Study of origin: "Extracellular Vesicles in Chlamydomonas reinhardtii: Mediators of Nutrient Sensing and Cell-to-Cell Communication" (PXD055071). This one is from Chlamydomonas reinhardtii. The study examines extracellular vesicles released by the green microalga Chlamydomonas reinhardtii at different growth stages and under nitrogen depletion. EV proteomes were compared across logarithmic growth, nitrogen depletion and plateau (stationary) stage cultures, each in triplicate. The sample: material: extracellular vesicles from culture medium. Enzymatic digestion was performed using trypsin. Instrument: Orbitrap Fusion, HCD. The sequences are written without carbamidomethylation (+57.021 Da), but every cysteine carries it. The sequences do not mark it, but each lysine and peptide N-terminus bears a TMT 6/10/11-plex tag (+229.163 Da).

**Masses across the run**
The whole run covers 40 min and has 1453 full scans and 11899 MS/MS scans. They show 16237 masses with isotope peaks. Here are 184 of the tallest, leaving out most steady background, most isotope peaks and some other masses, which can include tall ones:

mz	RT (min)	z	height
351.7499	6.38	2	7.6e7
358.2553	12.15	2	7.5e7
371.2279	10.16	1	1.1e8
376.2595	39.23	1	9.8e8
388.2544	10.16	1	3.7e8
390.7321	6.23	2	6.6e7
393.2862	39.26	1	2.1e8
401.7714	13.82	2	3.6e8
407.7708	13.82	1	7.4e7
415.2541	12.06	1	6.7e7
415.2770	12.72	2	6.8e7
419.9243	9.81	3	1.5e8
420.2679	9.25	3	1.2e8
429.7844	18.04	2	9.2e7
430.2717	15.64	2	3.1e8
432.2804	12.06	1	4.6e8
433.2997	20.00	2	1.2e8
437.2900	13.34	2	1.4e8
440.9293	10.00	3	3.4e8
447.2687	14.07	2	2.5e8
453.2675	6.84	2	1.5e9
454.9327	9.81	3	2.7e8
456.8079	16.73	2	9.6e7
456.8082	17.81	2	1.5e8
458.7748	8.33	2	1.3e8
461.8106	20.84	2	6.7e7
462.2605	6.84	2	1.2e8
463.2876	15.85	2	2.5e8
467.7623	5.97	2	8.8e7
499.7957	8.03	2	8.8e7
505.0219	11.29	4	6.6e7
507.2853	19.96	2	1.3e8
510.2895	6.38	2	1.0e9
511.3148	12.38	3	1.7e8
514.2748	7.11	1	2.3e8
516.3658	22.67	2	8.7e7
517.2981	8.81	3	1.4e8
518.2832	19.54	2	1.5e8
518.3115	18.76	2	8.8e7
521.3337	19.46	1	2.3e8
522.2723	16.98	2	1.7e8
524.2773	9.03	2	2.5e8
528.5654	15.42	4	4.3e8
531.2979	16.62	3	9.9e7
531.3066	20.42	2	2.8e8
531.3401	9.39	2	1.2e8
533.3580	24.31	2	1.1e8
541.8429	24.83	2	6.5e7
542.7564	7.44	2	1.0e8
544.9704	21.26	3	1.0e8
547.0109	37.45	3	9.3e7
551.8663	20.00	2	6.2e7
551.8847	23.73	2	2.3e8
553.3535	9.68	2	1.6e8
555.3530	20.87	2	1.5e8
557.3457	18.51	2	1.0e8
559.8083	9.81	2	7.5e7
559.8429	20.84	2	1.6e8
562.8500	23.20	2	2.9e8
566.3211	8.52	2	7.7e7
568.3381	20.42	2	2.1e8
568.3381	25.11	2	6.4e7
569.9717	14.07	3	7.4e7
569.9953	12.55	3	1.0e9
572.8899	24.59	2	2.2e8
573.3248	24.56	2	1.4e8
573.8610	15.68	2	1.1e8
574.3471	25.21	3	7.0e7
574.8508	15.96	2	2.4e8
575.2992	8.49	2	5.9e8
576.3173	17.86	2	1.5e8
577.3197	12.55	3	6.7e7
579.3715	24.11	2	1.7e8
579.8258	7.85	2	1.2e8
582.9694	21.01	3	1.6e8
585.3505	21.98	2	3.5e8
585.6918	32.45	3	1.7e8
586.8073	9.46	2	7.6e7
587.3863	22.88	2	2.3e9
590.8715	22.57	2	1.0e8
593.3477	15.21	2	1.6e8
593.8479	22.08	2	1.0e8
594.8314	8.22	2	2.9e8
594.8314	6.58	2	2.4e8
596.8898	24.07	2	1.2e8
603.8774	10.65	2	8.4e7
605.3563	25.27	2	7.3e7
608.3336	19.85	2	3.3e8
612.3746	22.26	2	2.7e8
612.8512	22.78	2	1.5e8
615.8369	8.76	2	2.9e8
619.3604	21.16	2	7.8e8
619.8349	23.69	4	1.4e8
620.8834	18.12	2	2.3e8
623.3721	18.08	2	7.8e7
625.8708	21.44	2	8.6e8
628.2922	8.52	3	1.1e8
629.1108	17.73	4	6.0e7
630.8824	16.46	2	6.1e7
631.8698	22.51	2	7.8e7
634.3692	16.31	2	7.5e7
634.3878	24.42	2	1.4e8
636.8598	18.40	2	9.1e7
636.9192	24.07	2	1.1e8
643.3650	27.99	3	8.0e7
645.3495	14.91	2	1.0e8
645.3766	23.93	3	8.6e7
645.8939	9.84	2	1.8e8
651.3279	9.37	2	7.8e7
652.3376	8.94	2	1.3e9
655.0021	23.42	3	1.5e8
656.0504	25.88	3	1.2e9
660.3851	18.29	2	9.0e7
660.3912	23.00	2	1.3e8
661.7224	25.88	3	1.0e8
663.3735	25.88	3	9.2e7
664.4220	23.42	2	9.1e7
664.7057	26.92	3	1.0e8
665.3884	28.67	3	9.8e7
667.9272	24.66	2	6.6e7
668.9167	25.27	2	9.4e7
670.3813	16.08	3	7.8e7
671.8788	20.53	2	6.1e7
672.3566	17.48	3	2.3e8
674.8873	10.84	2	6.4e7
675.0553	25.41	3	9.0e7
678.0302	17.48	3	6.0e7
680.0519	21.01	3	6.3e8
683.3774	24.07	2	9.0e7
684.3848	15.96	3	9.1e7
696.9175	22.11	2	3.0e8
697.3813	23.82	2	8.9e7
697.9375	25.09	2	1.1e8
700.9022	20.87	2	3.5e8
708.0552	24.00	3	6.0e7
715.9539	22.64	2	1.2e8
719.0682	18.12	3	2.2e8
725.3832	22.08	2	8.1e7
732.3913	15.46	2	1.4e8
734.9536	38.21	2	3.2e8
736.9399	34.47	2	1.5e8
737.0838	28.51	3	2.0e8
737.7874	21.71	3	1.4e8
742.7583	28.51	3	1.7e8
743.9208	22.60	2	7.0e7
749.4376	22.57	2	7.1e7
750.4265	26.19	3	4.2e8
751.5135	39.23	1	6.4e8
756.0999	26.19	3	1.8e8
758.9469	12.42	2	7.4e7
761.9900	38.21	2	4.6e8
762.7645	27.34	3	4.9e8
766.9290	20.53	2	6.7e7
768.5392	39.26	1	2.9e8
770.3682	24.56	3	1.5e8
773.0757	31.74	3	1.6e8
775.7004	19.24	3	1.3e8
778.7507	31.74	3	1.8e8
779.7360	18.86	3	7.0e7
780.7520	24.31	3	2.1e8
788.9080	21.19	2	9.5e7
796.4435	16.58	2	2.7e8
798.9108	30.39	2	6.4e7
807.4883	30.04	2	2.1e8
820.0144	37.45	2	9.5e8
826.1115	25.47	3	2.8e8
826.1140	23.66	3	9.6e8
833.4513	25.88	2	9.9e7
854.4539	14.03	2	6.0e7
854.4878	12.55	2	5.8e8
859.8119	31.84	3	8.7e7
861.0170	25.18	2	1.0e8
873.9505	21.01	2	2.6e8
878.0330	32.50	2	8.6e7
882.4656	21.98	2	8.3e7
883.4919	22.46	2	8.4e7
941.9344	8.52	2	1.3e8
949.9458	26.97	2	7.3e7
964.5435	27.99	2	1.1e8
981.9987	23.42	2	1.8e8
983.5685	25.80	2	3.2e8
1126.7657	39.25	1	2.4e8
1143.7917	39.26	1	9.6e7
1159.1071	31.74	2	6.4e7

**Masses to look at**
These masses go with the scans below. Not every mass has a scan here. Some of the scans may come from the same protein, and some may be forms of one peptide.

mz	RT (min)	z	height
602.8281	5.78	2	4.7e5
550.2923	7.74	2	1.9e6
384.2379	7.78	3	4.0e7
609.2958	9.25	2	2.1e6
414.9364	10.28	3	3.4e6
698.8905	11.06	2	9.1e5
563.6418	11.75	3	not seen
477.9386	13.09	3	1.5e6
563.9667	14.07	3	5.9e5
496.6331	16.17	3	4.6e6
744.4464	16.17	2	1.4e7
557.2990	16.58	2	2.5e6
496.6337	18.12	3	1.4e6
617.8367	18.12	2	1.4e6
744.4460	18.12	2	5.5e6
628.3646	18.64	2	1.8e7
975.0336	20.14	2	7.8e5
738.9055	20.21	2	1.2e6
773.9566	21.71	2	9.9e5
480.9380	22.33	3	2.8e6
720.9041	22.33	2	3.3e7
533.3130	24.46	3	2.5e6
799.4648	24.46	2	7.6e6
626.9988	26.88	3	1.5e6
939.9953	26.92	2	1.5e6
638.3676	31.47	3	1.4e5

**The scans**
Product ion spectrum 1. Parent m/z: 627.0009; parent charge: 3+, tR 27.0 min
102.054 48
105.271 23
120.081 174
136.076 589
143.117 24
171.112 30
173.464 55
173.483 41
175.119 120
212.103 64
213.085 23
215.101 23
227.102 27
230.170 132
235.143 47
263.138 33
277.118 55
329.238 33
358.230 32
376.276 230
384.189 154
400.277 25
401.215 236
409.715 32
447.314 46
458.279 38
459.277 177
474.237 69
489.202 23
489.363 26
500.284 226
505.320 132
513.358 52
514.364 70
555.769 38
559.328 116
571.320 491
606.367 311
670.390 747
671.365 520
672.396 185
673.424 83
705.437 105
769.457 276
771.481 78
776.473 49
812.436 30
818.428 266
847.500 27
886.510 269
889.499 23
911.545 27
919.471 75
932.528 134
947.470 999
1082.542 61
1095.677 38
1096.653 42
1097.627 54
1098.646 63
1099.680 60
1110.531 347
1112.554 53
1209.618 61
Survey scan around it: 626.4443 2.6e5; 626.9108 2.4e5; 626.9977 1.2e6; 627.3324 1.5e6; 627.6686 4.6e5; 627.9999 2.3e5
Leading candidate: QTPDFEYVVAVPER (almost certain, 99%)
Source protein: Nuclear gene (Q39605)
What each peak is: 102.054 = imm. E | 120.081 = imm. F | 136.076 = imm. Y | 143.117 = int VA-CO | 171.112 = int VA | 175.119 = y(1) | 213.085 = int PD | 227.102 = int PE | 230.170 = whole tag | 235.143 = int YV-CO | 263.138 = int YV | 277.118 = int FE | 358.230 = b(1) | 384.189 = y(3)-NH3 | 401.215 = y(3) | 459.277 = b(2) | 489.202 = int PDFE | 500.284 = y(4) | 571.320 = y(5) | 670.390 = y(6) | 769.457 = y(7) | 818.428 = b(5) | 919.471 = a(6) | 932.528 = y(8) | 947.470 = b(6) | 1082.542 = a(7) | 1110.531 = b(7)

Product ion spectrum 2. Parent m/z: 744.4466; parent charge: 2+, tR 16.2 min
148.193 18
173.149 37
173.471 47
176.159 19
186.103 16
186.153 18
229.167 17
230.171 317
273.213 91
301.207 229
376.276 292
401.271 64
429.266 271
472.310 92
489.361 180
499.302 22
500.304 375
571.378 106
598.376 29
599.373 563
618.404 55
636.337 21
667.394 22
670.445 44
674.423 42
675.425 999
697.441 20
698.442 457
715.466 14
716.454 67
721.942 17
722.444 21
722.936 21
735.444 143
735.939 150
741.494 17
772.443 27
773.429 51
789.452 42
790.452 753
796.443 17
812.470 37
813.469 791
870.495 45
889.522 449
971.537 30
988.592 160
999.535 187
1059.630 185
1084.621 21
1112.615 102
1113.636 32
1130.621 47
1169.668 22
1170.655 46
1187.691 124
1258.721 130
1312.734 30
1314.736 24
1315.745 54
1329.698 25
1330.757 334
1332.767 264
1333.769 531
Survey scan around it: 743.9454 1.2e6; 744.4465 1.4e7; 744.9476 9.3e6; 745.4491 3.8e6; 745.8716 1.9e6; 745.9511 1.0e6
Leading candidate: AQAVVN(deam)GEIK (almost certain, 99%)
Source protein: Peroxiredoxin (CHLRE_02g114600v5, A8I2V3)
What each peak is: 230.171 = whole tag | 273.213 = a(1) | 301.207 = b(1) | 376.276 = y(1) | 401.271 = a(2) | 429.266 = b(2) | 472.310 = a(3) | 489.361 = y(2) | 500.304 = b(3) | 571.378 = a(4) | 599.373 = b(4) | 618.404 = y(3) | 670.445 = a(5) | 675.425 = y(4) | 698.442 = b(5) | 735.444 = precursor-H2O++ | 735.939 = precursor-NH3++ | 772.443 = y(5)-H2O | 773.429 = y(5)-NH3 | 790.452 = y(5) | 796.443 = b(6)-NH3 | 813.469 = b(6) | 870.495 = b(7) | 889.522 = y(6) | 971.537 = a(8) | 988.592 = y(7) | 999.535 = b(8) | 1059.630 = y(8) | 1084.621 = a(9) | 1112.615 = b(9) | 1169.668 = y(9)-H2O | 1170.655 = y(9)-NH3 | 1187.691 = y(9)

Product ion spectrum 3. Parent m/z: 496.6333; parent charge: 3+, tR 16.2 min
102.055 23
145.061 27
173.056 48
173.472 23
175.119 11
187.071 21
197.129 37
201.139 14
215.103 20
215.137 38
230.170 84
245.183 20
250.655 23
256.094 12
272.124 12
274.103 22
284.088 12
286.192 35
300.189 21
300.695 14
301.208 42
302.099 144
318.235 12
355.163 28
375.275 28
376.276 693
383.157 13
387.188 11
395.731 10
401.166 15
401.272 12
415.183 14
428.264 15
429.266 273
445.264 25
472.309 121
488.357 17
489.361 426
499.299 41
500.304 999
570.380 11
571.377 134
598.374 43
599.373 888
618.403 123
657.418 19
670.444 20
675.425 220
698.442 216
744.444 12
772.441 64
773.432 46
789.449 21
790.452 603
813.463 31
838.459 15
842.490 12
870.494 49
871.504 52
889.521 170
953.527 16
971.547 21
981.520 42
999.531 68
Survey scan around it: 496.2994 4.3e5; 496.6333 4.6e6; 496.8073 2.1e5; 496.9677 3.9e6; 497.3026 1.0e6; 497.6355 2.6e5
Same neutral mass as scan 2, in a different charge state and at about the same time. Shared peaks include that scan's b(7), b(8), y(1), y(2), y(3), y(4), y(5) and y(6).
Leading candidate: AQAVVN(deam)GEIK (almost certain, 99%)
Source protein: Peroxiredoxin (CHLRE_02g114600v5, A8I2V3)
What each peak is: 102.055 = imm. E | 145.061 = int N(deam)G-CO | 173.056 = int N(deam)G | 187.071 = int GE | 215.103 = int VN(deam) | 230.170 = whole tag | 245.183 = y(2)++ | 272.124 = int VN(deam)G | 284.088 = int N(deam)GE-H2O | 301.208 = b(1) | 302.099 = int N(deam)GE | 376.276 = y(1) | 395.731 = y(5)++ | 401.166 = int VN(deam)GE | 401.272 = a(2) | 415.183 = int N(deam)GEI | 429.266 = b(2) | 445.264 = y(6)++ | 472.309 = a(3) | 489.361 = y(2) | 500.304 = b(3) | 571.377 = a(4) | 599.373 = b(4) | 618.403 = y(3) | 657.418 = y(4)-H2O | 670.444 = a(5) | 675.425 = y(4) | 698.442 = b(5) | 744.444 = precursor++ | 772.441 = y(5)-H2O | 773.432 = y(5)-NH3 | 790.452 = y(5) | 813.463 = b(6) | 842.490 = a(7) | 870.494 = b(7) | 871.504 = y(6)-H2O | 889.521 = y(6) | 981.520 = b(8)-H2O | 999.531 = b(8)

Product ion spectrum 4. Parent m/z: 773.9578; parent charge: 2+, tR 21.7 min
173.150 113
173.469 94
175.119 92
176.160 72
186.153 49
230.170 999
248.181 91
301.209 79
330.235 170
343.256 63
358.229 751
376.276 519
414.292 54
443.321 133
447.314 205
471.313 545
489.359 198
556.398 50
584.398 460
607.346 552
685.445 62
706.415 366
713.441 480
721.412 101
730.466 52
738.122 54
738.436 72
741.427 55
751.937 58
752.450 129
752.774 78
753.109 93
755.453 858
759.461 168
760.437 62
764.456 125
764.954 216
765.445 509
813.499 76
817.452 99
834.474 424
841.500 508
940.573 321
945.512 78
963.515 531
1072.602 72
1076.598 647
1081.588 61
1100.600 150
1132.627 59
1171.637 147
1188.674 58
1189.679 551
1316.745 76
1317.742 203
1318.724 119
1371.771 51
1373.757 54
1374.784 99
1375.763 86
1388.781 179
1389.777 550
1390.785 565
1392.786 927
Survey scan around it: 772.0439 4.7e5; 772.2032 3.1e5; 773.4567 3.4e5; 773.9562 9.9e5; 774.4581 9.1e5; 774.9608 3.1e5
Leading candidate: QILEQVCAK (almost certain, 99%)
Source protein: glutamate synthase (ferredoxin) (CHLRE_12g514050v5, A0A2K3D3L7)
What each peak is: 230.170 = whole tag | 330.235 = a(1) | 358.229 = b(1) | 376.276 = y(1) | 443.321 = a(2) | 447.314 = y(2) | 471.313 = b(2) | 556.398 = a(3) | 584.398 = b(3) | 607.346 = y(3) | 685.445 = a(4) | 706.415 = y(4) | 713.441 = b(4) | 764.954 = precursor-H2O++ | 765.445 = precursor-NH3++ | 813.499 = a(5) | 817.452 = y(5)-NH3 | 834.474 = y(5) | 841.500 = b(5) | 940.573 = b(6) | 945.512 = y(6)-H2O | 963.515 = y(6) | 1072.602 = a(7) | 1076.598 = y(7) | 1100.600 = b(7) | 1171.637 = b(8) | 1189.679 = y(8)

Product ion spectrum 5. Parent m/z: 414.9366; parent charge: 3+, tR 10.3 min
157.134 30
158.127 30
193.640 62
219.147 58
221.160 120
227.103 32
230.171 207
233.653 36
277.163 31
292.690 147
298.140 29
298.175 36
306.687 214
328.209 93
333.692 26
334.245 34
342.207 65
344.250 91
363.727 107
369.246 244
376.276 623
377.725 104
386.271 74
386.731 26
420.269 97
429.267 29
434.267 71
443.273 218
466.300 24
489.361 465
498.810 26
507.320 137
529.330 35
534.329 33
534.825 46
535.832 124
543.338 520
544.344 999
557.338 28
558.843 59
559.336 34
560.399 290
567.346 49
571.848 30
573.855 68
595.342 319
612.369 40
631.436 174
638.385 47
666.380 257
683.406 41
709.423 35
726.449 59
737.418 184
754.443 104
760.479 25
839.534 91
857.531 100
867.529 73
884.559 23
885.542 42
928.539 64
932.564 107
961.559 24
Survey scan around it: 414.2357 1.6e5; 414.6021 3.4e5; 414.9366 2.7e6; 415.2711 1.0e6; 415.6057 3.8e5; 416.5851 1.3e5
Leading candidate: RPEAALK (almost certain, 99%)
Source protein: Intraflagellar transport protein 172 (IFT172, Q5DM57)
What each peak is: 193.640 = b(1)++ | 227.103 = int PE | 230.171 = whole tag | 233.653 = b(2)-NH3++ | 298.140 = int PEA | 298.175 = b(3)-NH3++ | 306.687 = b(3)++ | 333.692 = b(4)-NH3++ | 342.207 = b(4)++ | 376.276 = y(1) | 377.725 = b(5)++ | 386.271 = b(1) | 420.269 = y(6)-H2O++ | 429.267 = y(6)++ | 434.267 = b(6)++ | 466.300 = b(2)-NH3 | 489.361 = y(2) | 560.399 = y(3) | 595.342 = b(3)-NH3 | 612.369 = b(3) | 631.436 = y(4) | 666.380 = b(4)-NH3 | 683.406 = b(4) | 726.449 = a(5) | 737.418 = b(5)-NH3 | 754.443 = b(5) | 760.479 = y(5) | 839.534 = a(6) | 857.531 = y(6) | 867.529 = b(6)

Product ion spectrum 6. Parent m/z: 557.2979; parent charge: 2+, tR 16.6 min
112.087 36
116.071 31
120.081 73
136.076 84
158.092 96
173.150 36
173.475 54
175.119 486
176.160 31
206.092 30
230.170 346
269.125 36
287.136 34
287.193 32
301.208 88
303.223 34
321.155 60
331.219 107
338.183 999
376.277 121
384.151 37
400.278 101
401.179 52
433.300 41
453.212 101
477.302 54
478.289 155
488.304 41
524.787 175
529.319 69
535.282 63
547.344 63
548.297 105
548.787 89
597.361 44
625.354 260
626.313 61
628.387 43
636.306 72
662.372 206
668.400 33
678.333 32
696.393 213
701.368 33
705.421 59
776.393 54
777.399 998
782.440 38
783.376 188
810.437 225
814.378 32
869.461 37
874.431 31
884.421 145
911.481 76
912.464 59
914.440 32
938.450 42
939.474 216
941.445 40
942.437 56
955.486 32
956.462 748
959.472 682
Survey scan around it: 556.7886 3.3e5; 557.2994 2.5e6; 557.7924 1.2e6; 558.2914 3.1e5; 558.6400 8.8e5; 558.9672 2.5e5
Leading candidate: TFFANER (almost certain, 99%)
Source protein: SPX domain-containing protein (CHLRE_09g402775v5, A0A2K3DF66)
What each peak is: 112.087 = imm. R-NH3 | 120.081 = imm. F | 158.092 = y(1)-NH3 | 175.119 = y(1) | 230.170 = whole tag | 287.136 = y(2)-NH3 | 303.223 = a(1) | 331.219 = b(1) | 401.179 = y(3)-NH3 | 478.289 = b(2) | 548.297 = precursor-H2O++ | 548.787 = precursor-NH3++ | 597.361 = a(3) | 625.354 = b(3) | 636.306 = y(5) | 668.400 = a(4) | 696.393 = b(4) | 782.440 = a(5) | 783.376 = y(6) | 810.437 = b(5) | 911.481 = a(6) | 939.474 = b(6)

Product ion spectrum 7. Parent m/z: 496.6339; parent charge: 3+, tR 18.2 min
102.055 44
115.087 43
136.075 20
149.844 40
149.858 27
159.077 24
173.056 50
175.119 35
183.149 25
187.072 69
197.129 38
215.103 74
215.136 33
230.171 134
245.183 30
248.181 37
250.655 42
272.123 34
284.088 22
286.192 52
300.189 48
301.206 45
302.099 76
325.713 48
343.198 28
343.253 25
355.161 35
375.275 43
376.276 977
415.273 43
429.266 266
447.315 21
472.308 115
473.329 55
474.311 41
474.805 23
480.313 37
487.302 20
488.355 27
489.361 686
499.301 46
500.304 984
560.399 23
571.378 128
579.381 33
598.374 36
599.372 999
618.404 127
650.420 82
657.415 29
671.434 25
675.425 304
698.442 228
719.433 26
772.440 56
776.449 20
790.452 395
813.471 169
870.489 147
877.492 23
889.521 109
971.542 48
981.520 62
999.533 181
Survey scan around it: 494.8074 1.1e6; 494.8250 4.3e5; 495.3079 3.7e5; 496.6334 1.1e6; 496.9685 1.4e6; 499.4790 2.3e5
The same neutral mass as scan 2, at another charge, but 2 min later. Recurring here: scan 2's b(7), b(8), y(1), y(2), y(3), y(4), y(5) and y(6).
Leading candidate: AQAVVN(deam)GEIK (almost certain, 99%)
Source protein: Peroxiredoxin (CHLRE_02g114600v5, A8I2V3)
What each peak is: 102.055 = imm. E | 159.077 = int GE-CO | 173.056 = int N(deam)G | 187.072 = int GE | 215.103 = int VN(deam) | 230.171 = whole tag | 245.183 = y(2)++ | 272.123 = int VN(deam)G | 284.088 = int N(deam)GE-H2O | 301.206 = b(1) | 302.099 = int N(deam)GE | 376.276 = y(1) | 429.266 = b(2) | 472.308 = a(3) | 489.361 = y(2) | 500.304 = b(3) | 571.378 = a(4) | 599.372 = b(4) | 618.404 = y(3) | 657.415 = y(4)-H2O | 675.425 = y(4) | 698.442 = b(5) | 772.440 = y(5)-H2O | 790.452 = y(5) | 813.471 = b(6) | 870.489 = b(7) | 889.521 = y(6) | 971.542 = a(8) | 981.520 = b(8)-H2O | 999.533 = b(8)

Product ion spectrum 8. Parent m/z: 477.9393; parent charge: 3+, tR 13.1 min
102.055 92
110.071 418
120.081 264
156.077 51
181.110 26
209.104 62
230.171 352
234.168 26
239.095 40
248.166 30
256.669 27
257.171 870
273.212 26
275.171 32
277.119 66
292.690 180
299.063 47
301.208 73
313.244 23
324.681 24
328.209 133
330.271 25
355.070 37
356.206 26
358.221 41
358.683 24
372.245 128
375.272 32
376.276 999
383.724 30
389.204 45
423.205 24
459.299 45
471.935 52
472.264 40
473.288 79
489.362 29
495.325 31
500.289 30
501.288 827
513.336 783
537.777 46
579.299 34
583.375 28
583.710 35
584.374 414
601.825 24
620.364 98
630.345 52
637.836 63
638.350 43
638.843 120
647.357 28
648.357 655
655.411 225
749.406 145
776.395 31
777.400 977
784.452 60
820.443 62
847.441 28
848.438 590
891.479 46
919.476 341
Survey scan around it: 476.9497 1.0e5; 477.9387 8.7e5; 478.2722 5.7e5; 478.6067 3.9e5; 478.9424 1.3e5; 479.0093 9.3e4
Leading candidate: AAEFEAAHK (almost certain, 99%)
Source protein: Intraflagellar transport protein 172 (IFT172, Q5DM57)
What each peak is: 102.055 = imm. E | 110.071 = imm. H | 120.081 = imm. F | 181.110 = int AH-CO | 209.104 = int AH | 230.171 = whole tag | 257.171 = y(2)++ | 273.212 = a(1) | 277.119 = int EF | 292.690 = y(3)++ | 301.208 = b(1) | 328.209 = y(4)++ | 372.245 = b(2) | 376.276 = y(1) | 383.724 = y(5)-H2O++ | 471.935 = precursor-H2O+++ | 472.264 = precursor-NH3+++ | 495.325 = y(2)-H2O | 501.288 = b(3) | 513.336 = y(2) | 584.374 = y(3) | 620.364 = a(4) | 630.345 = b(4)-H2O | 648.357 = b(4) | 655.411 = y(4) | 749.406 = a(5) | 777.400 = b(5) | 784.452 = y(5) | 820.443 = a(6) | 848.438 = b(6) | 891.479 = a(7) | 919.476 = b(7)

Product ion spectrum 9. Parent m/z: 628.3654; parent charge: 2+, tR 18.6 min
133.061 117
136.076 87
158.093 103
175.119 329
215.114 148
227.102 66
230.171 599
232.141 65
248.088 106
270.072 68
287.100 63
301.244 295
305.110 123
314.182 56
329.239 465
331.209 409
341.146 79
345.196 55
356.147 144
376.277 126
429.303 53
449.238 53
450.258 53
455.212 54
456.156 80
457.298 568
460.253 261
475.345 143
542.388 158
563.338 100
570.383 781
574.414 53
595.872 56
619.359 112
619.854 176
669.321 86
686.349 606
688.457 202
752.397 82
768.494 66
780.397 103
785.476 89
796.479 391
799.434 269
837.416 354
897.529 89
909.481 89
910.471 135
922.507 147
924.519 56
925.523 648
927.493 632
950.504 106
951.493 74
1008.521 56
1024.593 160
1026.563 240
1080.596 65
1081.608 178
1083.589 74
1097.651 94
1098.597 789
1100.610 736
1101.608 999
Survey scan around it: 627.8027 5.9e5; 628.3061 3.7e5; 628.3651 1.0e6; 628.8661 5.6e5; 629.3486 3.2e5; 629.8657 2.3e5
Leading candidate: VQLPEEVGR (almost certain, 99%)
Source protein: Peptidase M11 gametolysin domain-containing protein (CHLRE_03g170850v5, A0A2K3DX32)
What each peak is: 158.093 = y(1)-NH3 | 175.119 = y(1) | 215.114 = y(2)-NH3 | 227.102 = int PE | 230.171 = whole tag | 232.141 = y(2) | 301.244 = a(1) | 314.182 = y(3)-NH3 | 329.239 = b(1) | 331.209 = y(3) | 356.147 = int PEE | 429.303 = a(2) | 455.212 = int PEEV | 457.298 = b(2) | 460.253 = y(4) | 542.388 = a(3) | 570.383 = b(3) | 619.359 = precursor-H2O++ | 619.854 = precursor-NH3++ | 669.321 = y(6)-NH3 | 686.349 = y(6) | 796.479 = b(5) | 799.434 = y(7) | 897.529 = a(6) | 909.481 = y(8)-H2O | 910.471 = y(8)-NH3 | 925.523 = b(6) | 927.493 = y(8) | 1024.593 = b(7) | 1081.608 = b(8)

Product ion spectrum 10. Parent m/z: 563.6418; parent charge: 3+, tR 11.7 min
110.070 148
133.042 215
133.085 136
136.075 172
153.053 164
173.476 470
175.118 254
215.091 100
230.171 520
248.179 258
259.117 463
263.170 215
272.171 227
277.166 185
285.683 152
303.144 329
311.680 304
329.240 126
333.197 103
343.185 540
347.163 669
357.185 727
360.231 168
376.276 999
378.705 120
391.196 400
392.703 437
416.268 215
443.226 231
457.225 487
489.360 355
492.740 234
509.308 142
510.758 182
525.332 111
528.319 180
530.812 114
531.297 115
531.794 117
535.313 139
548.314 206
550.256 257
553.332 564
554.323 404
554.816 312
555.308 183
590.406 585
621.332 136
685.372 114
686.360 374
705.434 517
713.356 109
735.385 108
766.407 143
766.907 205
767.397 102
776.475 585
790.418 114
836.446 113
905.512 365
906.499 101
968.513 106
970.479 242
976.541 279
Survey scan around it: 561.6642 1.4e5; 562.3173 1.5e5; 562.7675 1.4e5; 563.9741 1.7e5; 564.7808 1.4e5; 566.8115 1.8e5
Leading candidate: VSHCAEADTLK (almost certain, 99%)
Source protein: Pherophorin domain-containing protein (CHLRE_14g612633v5, A0A2K3CXE4)
What each peak is: 110.070 = imm. H | 133.042 = imm. C(cam) | 230.171 = whole tag | 277.166 = b(3)++ | 329.240 = b(1) | 357.185 = b(4)++ | 376.276 = y(1) | 392.703 = b(5)++ | 416.268 = b(2) | 457.225 = b(6)++ | 489.360 = y(2) | 492.740 = b(7)++ | 525.332 = a(3) | 535.313 = b(3)-H2O | 550.256 = b(8)++ | 553.332 = b(3) | 590.406 = y(3) | 705.434 = y(4) | 713.356 = b(4) | 776.475 = y(5) | 905.512 = y(6) | 976.541 = y(7)

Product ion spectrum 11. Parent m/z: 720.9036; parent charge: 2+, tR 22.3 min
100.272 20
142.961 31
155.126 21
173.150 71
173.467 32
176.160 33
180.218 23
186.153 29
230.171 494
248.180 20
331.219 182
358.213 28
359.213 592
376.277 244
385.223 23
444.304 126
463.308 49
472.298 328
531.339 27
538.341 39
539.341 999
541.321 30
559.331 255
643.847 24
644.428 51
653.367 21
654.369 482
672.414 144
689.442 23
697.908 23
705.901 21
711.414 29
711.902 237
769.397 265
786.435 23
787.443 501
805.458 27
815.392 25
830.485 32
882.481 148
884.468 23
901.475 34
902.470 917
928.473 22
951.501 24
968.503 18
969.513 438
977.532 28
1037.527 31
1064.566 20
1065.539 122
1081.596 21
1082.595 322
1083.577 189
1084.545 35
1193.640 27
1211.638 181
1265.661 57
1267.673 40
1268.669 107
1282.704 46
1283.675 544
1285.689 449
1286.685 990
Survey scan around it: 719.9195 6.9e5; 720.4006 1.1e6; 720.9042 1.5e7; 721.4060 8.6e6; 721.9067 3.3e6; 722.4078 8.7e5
Leading candidate: EISLDDYK (almost certain, 99%)
Source protein: Peroxiredoxin (CHLRE_02g114600v5, A8I2V3)
What each peak is: 230.171 = whole tag | 331.219 = a(1) | 359.213 = b(1) | 376.277 = y(1) | 444.304 = a(2) | 472.298 = b(2) | 531.339 = a(3) | 539.341 = y(2) | 541.321 = b(3)-H2O | 559.331 = b(3) | 654.369 = y(3) | 672.414 = b(4) | 711.902 = precursor-H2O++ | 769.397 = y(4) | 787.443 = b(5) | 882.481 = y(5) | 902.470 = b(6) | 951.501 = y(6)-H2O | 969.513 = y(6) | 1065.539 = b(7) | 1082.595 = y(7)

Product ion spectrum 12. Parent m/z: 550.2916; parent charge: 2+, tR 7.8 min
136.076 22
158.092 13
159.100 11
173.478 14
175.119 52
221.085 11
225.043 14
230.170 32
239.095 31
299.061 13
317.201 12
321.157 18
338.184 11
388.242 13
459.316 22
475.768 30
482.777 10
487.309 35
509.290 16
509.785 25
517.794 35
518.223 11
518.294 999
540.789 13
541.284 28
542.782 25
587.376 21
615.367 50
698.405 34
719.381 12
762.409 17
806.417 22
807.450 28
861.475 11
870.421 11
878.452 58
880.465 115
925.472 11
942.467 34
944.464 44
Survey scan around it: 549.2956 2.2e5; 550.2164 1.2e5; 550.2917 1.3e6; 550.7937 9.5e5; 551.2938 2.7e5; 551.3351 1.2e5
Leading candidate: SAVQM(ox)YR (almost certain, 99%)
Source protein: Intraflagellar transport protein 172 (IFT172, Q5DM57)
What each peak is: 136.076 = imm. Y | 158.092 = y(1)-NH3 | 175.119 = y(1) | 230.170 = whole tag | 317.201 = b(1) | 321.157 = y(2)-NH3 | 338.184 = y(2) | 388.242 = b(2) | 459.316 = a(3) | 487.309 = b(3) | 518.294 = precursor-CH4SO++ | 541.284 = precursor-H2O++ | 587.376 = a(4) | 615.367 = b(4) | 698.405 = b(5)-CH4SO | 719.381 = y(6)-CH4SO | 762.409 = b(5) | 861.475 = b(6)-CH4SO | 925.472 = b(6)

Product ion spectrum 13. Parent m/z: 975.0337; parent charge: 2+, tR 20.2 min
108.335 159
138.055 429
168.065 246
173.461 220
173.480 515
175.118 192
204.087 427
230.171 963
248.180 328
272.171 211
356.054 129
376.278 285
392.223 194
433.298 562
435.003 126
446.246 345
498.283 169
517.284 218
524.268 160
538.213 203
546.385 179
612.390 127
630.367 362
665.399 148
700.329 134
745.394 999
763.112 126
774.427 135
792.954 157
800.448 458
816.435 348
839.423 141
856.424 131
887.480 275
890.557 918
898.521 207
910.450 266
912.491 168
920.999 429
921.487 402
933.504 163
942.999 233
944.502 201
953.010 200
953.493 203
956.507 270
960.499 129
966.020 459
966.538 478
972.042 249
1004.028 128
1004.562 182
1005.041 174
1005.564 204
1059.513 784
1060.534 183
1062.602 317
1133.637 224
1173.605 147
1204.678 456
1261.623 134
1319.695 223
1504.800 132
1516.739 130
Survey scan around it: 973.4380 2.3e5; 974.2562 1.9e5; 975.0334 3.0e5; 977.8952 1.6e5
Leading candidate: TDALDAAGN(deam)TTAAIGK (almost certain, 99%)
Source protein: H(+)-exporting diphosphatase (CHLRE_09g394436v5, A8J0B0)
What each peak is: 230.171 = whole tag | 376.278 = y(1) | 433.298 = y(2) | 446.246 = b(2) | 517.284 = b(3) | 546.385 = y(3) | 630.367 = b(4) | 745.394 = b(5) | 816.435 = b(6) | 887.480 = b(7) | 890.557 = y(7) | 944.502 = b(8) | 966.020 = precursor-H2O++ | 966.538 = precursor-NH3++ | 1005.564 = y(8) | 1059.513 = b(9) | 1062.602 = y(9) | 1133.637 = y(10) | 1204.678 = y(11) | 1261.623 = b(11) | 1319.695 = y(12) | 1516.739 = b(14)

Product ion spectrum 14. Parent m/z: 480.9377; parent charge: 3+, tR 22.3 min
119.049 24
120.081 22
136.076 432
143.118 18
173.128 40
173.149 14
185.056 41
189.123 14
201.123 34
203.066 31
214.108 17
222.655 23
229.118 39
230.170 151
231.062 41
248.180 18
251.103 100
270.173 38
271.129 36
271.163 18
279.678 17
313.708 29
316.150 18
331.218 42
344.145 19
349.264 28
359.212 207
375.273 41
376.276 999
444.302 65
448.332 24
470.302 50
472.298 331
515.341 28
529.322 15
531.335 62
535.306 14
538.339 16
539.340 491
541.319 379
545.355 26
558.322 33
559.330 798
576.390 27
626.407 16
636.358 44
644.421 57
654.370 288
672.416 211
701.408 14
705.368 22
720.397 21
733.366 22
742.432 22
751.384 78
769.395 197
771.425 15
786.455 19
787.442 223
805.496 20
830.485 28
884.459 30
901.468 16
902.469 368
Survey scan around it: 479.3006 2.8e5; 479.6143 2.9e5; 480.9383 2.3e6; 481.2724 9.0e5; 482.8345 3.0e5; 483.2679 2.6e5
The same neutral mass as scan 11, in a different charge state and at about the same time. Recurring here: that scan's b(3), b(4), b(5), b(6), y(1), y(2), y(3) and y(4).
Leading candidate: EISLDDYK (almost certain, 99%)
Source protein: Peroxiredoxin (CHLRE_02g114600v5, A8I2V3)
What each peak is: 136.076 = imm. Y | 173.128 = int IS-CO | 201.123 = int IS | 203.066 = int DD-CO | 229.118 = int LD | 230.170 = whole tag | 231.062 = int DD | 270.173 = y(2)++ | 316.150 = int SLD | 331.218 = a(1) | 344.145 = int LDD | 359.212 = b(1) | 376.276 = y(1) | 444.302 = a(2) | 472.298 = b(2) | 531.335 = a(3) | 539.340 = y(2) | 541.319 = b(3)-H2O | 559.330 = b(3) | 636.358 = y(3)-H2O | 644.421 = a(4) | 654.370 = y(3) | 672.416 = b(4) | 751.384 = y(4)-H2O | 769.395 = y(4) | 787.442 = b(5) | 884.459 = b(6)-H2O | 902.469 = b(6)

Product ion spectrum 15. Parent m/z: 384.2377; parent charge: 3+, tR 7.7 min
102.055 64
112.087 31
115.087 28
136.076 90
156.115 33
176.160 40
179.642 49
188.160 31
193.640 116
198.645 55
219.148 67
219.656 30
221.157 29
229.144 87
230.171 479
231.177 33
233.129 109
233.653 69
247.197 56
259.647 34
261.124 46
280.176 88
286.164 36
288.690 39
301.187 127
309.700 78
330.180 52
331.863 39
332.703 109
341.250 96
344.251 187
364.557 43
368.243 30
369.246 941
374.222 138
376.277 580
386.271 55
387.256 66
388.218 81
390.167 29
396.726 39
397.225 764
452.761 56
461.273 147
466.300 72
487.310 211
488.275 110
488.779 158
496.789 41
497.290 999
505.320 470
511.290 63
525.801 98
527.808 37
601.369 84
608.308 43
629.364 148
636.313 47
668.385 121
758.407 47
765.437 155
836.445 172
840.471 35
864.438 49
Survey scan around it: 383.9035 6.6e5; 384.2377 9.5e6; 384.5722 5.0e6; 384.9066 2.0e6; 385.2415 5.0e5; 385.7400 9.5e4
Leading candidate: no confident match

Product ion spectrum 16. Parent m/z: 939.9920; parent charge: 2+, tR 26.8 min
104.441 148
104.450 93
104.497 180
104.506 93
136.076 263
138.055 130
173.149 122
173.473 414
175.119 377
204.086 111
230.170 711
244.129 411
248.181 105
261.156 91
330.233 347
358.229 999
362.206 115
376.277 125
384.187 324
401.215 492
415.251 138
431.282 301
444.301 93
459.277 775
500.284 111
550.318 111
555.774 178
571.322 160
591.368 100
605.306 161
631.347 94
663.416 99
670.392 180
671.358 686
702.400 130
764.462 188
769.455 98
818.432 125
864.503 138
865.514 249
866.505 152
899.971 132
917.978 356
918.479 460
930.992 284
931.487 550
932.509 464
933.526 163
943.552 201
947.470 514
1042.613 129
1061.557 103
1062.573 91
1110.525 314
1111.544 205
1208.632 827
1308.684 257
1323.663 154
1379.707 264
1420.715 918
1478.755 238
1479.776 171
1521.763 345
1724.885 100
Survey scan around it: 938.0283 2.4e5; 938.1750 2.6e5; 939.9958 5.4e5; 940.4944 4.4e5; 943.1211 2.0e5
The same neutral mass as scan 1, in a different charge state and at about the same time. Shared peaks include scan 1's b(6), b(7), y(1), y(3), y(4), y(5), y(6) and y(7).
Leading candidate: QTPDFEYVVAVPER (almost certain, 99%)
Source protein: Nuclear gene (Q39605)
What each peak is: 136.076 = imm. Y | 175.119 = y(1) | 230.170 = whole tag | 330.233 = a(1) | 358.229 = b(1) | 362.206 = int YVV | 384.187 = y(3)-NH3 | 401.215 = y(3) | 431.282 = a(2) | 459.277 = b(2) | 500.284 = y(4) | 571.322 = y(5) | 670.392 = y(6) | 671.358 = b(4) | 769.455 = y(7) | 818.432 = b(5) | 930.992 = precursor-H2O++ | 931.487 = precursor-NH3++ | 947.470 = b(6) | 1061.557 = y(9) | 1110.525 = b(7) | 1208.632 = y(10) | 1308.684 = b(9) | 1323.663 = y(11) | 1379.707 = b(10) | 1420.715 = y(12) | 1521.763 = y(13)

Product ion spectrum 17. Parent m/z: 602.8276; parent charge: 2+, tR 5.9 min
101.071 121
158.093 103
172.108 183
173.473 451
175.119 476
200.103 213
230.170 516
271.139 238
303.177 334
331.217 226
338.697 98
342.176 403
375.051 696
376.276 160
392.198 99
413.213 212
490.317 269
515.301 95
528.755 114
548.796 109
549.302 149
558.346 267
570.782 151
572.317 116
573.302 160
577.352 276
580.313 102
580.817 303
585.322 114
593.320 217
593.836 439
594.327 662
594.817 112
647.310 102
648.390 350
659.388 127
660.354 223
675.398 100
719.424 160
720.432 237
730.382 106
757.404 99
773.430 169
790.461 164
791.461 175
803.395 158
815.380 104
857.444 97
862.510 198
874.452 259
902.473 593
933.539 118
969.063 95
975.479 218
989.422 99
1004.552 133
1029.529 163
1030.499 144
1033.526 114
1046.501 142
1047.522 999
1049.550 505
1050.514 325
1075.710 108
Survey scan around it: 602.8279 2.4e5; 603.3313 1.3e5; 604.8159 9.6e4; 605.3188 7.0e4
Leading candidate: TAGVTGGEQR (highly likely, 90%)
Source protein: Peptidase M14 domain-containing protein (CHLRE_11g467631v5, A0A2K3D7H7)
What each peak is: 101.071 = imm. Q | 158.093 = y(1)-NH3 | 175.119 = y(1) | 230.170 = whole tag | 303.177 = y(2) | 331.217 = b(1) | 558.346 = b(4) | 647.310 = y(6) | 659.388 = b(5) | 773.430 = b(7) | 803.395 = y(8) | 874.452 = y(9) | 902.473 = b(8)

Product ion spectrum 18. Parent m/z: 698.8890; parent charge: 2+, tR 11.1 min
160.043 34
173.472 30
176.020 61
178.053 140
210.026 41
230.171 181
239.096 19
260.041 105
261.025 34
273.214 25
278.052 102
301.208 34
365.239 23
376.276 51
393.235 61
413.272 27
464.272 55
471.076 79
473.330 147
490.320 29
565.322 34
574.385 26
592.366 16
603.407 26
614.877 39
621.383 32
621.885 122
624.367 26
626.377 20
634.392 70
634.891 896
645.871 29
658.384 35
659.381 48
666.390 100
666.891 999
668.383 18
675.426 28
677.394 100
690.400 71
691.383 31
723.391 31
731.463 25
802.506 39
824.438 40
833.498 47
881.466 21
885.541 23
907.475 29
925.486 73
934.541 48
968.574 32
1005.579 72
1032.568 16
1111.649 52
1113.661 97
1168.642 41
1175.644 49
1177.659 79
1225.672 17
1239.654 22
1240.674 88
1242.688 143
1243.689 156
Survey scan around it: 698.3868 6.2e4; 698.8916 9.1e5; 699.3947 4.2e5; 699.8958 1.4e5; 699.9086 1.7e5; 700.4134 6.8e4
Leading candidate: AM(ox)M(ox)AQLNK (highly likely, 90%)
Source protein: Intraflagellar transport protein 172 (IFT172, Q5DM57)
What each peak is: 230.171 = whole tag | 273.214 = a(1) | 301.208 = b(1) | 376.276 = y(1) | 393.235 = y(5)-NH3++ | 490.320 = y(2) | 603.407 = y(3) | 666.891 = precursor-CH4SO++ | 731.463 = y(4) | 802.506 = y(5) | 885.541 = y(6)-CH4SO | 907.475 = b(6) | 1032.568 = y(7)-CH4SO

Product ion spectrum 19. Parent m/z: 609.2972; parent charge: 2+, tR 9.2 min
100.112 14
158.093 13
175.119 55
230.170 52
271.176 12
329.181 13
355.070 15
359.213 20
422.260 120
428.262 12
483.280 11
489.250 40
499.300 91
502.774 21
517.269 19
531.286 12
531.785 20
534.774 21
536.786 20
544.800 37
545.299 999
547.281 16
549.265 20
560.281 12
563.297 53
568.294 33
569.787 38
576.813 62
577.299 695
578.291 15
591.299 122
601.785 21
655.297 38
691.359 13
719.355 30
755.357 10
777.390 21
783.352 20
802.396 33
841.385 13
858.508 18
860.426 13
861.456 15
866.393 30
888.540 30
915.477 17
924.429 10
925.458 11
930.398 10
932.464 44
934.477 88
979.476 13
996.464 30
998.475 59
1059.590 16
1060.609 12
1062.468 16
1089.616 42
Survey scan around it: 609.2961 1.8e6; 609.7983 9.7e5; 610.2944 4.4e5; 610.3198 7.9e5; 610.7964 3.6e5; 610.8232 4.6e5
Leading candidate: M(ox)YDQM(ox)IR (highly likely, 90%)
Source protein: Intraflagellar transport protein 172 (IFT172, Q5DM57)
What each peak is: 158.093 = y(1)-NH3 | 175.119 = y(1) | 230.170 = whole tag | 271.176 = y(2)-NH3 | 499.300 = y(4)-CH4SO | 563.297 = y(4) | 577.299 = precursor-CH4SO++ | 591.299 = b(3)-CH4SO | 655.297 = b(3) | 719.355 = b(4)-CH4SO | 755.357 = a(4) | 777.390 = y(6)-CH4SO | 783.352 = b(4) | 841.385 = y(6) | 866.393 = b(5)-CH4SO | 930.398 = b(5) | 979.476 = b(6)-CH4SO

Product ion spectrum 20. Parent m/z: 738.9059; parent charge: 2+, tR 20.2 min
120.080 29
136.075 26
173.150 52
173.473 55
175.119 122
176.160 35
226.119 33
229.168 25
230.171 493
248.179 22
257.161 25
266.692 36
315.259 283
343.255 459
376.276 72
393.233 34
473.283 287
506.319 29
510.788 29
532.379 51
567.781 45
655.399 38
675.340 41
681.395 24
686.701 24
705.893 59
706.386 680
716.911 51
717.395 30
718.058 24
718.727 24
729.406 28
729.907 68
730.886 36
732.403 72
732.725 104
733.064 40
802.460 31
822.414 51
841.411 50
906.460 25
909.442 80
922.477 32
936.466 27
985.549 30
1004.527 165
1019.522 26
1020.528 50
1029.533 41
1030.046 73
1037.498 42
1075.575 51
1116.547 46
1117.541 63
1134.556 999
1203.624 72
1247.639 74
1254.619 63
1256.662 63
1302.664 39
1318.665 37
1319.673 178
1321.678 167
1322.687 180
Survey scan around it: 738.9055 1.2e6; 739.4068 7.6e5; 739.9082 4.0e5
Leading candidate: LPQSFSDAQVR (almost certain, 99%)
Source protein: ABC transporter domain-containing protein (CHLRE_04g224500v5, A0A2K3DUH3)
What each peak is: 120.080 = imm. F | 175.119 = y(1) | 226.119 = int PQ | 230.171 = whole tag | 257.161 = y(2)-NH3 | 315.259 = a(1) | 343.255 = b(1) | 473.283 = y(4) | 567.781 = y(10)++ | 655.399 = b(4) | 675.340 = y(6) | 729.907 = precursor-H2O++ | 802.460 = b(5) | 822.414 = y(7) | 909.442 = y(8) | 1004.527 = b(7) | 1037.498 = y(9) | 1116.547 = y(10)-H2O | 1117.541 = y(10)-H2O isotope | 1134.556 = y(10) | 1203.624 = b(9)

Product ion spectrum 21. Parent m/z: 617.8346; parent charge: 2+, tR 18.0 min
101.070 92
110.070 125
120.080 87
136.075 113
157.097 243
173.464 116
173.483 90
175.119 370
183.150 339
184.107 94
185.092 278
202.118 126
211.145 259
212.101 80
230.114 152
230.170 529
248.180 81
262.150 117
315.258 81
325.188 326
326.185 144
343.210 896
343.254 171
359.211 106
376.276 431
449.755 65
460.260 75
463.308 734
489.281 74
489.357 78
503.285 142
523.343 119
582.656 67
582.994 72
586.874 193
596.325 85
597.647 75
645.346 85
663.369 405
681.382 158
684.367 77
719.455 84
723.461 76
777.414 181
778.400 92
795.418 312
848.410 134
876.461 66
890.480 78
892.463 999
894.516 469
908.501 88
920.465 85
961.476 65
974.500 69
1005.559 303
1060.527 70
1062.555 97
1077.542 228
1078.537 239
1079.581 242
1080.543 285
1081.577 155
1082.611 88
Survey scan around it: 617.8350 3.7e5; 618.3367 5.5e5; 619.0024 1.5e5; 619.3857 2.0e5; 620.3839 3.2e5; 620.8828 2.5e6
Leading candidate: ETLGFDPAR (highly likely, 85%)
Source protein: EF-hand domain-containing protein (CHLRE_01g016300v5, A0A2K3E5V6)
What each peak is: 120.080 = imm. F | 175.119 = y(1) | 230.170 = whole tag | 326.185 = y(3)-NH3 | 343.210 = y(3) | 359.211 = b(1) | 460.260 = b(2) | 876.461 = y(8) | 892.463 = b(6)

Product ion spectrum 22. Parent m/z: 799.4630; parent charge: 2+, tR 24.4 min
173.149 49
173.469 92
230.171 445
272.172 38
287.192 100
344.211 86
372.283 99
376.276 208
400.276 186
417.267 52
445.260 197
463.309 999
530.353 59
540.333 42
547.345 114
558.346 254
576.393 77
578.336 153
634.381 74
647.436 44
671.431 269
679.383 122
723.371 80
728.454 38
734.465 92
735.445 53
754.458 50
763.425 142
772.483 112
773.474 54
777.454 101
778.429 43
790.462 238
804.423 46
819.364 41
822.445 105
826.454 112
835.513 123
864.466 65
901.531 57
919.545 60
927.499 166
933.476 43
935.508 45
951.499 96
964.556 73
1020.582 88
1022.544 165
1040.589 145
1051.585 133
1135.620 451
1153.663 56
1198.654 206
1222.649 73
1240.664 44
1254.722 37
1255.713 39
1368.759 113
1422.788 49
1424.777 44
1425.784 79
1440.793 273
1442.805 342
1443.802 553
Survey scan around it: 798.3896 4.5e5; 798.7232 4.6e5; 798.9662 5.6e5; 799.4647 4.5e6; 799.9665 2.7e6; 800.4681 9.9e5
Leading candidate: GIFSETSAISK (almost certain, 99%)
Source protein: glutamate synthase (ferredoxin) (CHLRE_12g514050v5, A0A2K3D3L7)
What each peak is: 230.171 = whole tag | 287.192 = b(1) | 372.283 = a(2) | 376.276 = y(1) | 400.276 = b(2) | 463.309 = y(2) | 547.345 = b(3) | 576.393 = y(3) | 634.381 = b(4) | 647.436 = y(4) | 734.465 = y(5) | 763.425 = b(5) | 790.462 = precursor-H2O++ | 835.513 = y(6) | 864.466 = b(6) | 933.476 = b(7)-H2O | 951.499 = b(7) | 964.556 = y(7) | 1022.544 = b(8) | 1051.585 = y(8) | 1135.620 = b(9) | 1198.654 = y(9) | 1222.649 = b(10)

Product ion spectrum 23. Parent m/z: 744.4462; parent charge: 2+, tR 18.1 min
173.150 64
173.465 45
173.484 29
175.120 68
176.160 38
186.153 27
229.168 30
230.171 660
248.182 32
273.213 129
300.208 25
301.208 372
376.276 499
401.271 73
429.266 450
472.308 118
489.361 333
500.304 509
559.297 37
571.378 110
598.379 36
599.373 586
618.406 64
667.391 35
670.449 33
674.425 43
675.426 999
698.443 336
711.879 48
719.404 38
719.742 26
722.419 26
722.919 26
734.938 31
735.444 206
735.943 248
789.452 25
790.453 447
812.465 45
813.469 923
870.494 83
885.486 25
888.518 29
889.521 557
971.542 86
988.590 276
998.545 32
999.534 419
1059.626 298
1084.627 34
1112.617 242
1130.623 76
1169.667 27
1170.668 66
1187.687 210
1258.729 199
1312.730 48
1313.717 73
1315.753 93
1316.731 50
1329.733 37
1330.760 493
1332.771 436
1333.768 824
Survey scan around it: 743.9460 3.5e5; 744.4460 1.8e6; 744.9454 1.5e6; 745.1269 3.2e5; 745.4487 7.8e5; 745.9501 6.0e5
The same neutral mass as scan 3, in a different charge state, but 2 min later. Shared peaks include scan 3's b(7), b(8), y(1), y(2), y(3), y(4), y(5) and y(6).
Leading candidate: AQAVVN(deam)GEIK (almost certain, 99%)
Source protein: Peroxiredoxin (CHLRE_02g114600v5, A8I2V3)
What each peak is: 230.171 = whole tag | 273.213 = a(1) | 301.208 = b(1) | 376.276 = y(1) | 401.271 = a(2) | 429.266 = b(2) | 472.308 = a(3) | 489.361 = y(2) | 500.304 = b(3) | 571.378 = a(4) | 599.373 = b(4) | 618.406 = y(3) | 670.449 = a(5) | 675.426 = y(4) | 698.443 = b(5) | 735.444 = precursor-H2O++ | 735.943 = precursor-H2O++ isotope | 790.453 = y(5) | 813.469 = b(6) | 870.494 = b(7) | 889.521 = y(6) | 971.542 = a(8) | 988.590 = y(7) | 999.534 = b(8) | 1059.626 = y(8) | 1084.627 = a(9) | 1112.617 = b(9) | 1169.667 = y(9)-H2O | 1170.668 = y(9)-NH3 | 1187.687 = y(9)

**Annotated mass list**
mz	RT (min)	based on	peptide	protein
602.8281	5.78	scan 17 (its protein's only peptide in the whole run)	TAGVTGGEQR	Peptidase M14 domain-containing protein (A0A2K3D7H7) (rests on one peptide)
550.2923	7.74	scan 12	SAVQM(ox)YR	IFT172
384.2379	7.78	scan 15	unassigned	-
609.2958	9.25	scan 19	M(ox)YDQM(ox)IR	IFT172
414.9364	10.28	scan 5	RPEAALK	IFT172
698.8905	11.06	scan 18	AM(ox)M(ox)AQLNK	IFT172
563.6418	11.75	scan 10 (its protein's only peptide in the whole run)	VSHCAEADTLK	Pherophorin domain-containing protein (A0A2K3CXE4) (rests on one peptide)
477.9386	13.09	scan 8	AAEFEAAHK	IFT172
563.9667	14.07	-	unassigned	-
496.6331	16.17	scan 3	AQAVVN(deam)GEIK	Peroxiredoxin (A8I2V3)
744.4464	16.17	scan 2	AQAVVN(deam)GEIK	Peroxiredoxin (A8I2V3)
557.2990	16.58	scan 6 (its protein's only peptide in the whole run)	TFFANER	SPX domain-containing protein (A0A2K3DF66) (rests on one peptide)
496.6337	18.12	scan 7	AQAVVN(deam)GEIK	Peroxiredoxin (A8I2V3)
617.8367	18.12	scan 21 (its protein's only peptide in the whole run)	ETLGFDPAR	EF-hand domain-containing protein (A0A2K3E5V6) (rests on one peptide)
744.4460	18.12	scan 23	AQAVVN(deam)GEIK	Peroxiredoxin (A8I2V3)
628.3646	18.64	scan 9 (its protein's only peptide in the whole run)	VQLPEEVGR	Peptidase M11 gametolysin domain-containing protein (A0A2K3DX32) (rests on one peptide)
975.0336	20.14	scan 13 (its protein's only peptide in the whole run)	TDALDAAGN(deam)TTAAIGK	H(+)-exporting diphosphatase (A8J0B0) (rests on one peptide)
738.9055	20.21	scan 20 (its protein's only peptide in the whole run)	LPQSFSDAQVR	ABC transporter domain-containing protein (A0A2K3DUH3) (rests on one peptide)
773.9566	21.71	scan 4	QILEQVCAK	glutamate synthase (ferredoxin) (A0A2K3D3L7)
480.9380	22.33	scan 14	EISLDDYK	Peroxiredoxin (A8I2V3)
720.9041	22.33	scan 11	EISLDDYK	Peroxiredoxin (A8I2V3)
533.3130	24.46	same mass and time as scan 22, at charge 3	GIFSETSAISK	glutamate synthase (ferredoxin) (A0A2K3D3L7)
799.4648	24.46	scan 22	GIFSETSAISK	glutamate synthase (ferredoxin) (A0A2K3D3L7)
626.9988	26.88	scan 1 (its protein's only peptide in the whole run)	QTPDFEYVVAVPER	Nuclear gene (Q39605) (rests on one peptide)
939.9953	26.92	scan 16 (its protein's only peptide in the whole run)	QTPDFEYVVAVPER	Nuclear gene (Q39605) (rests on one peptide)
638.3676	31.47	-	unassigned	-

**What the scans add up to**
- Scans 2, 3, 7, 11, 14 and 23: 2 peptides of Peroxiredoxin (CHLRE_02g114600v5, A8I2V3). These scans cover residues 14-31 of its 198 residues.
- Scans 4 and 22: 2 peptides of glutamate synthase (ferredoxin) (CHLRE_12g514050v5, A0A2K3D3L7). These scans cover residues 189-197 and 506-516 of its 1629 residues.
- Scans 5, 8, 12, 18 and 19: 5 peptides of Intraflagellar transport protein 172 (IFT172, Q5DM57). These scans cover residues 690-697, 982-990, 1018-1024, 1066-1072 and 1234-1240 of its 1755 residues.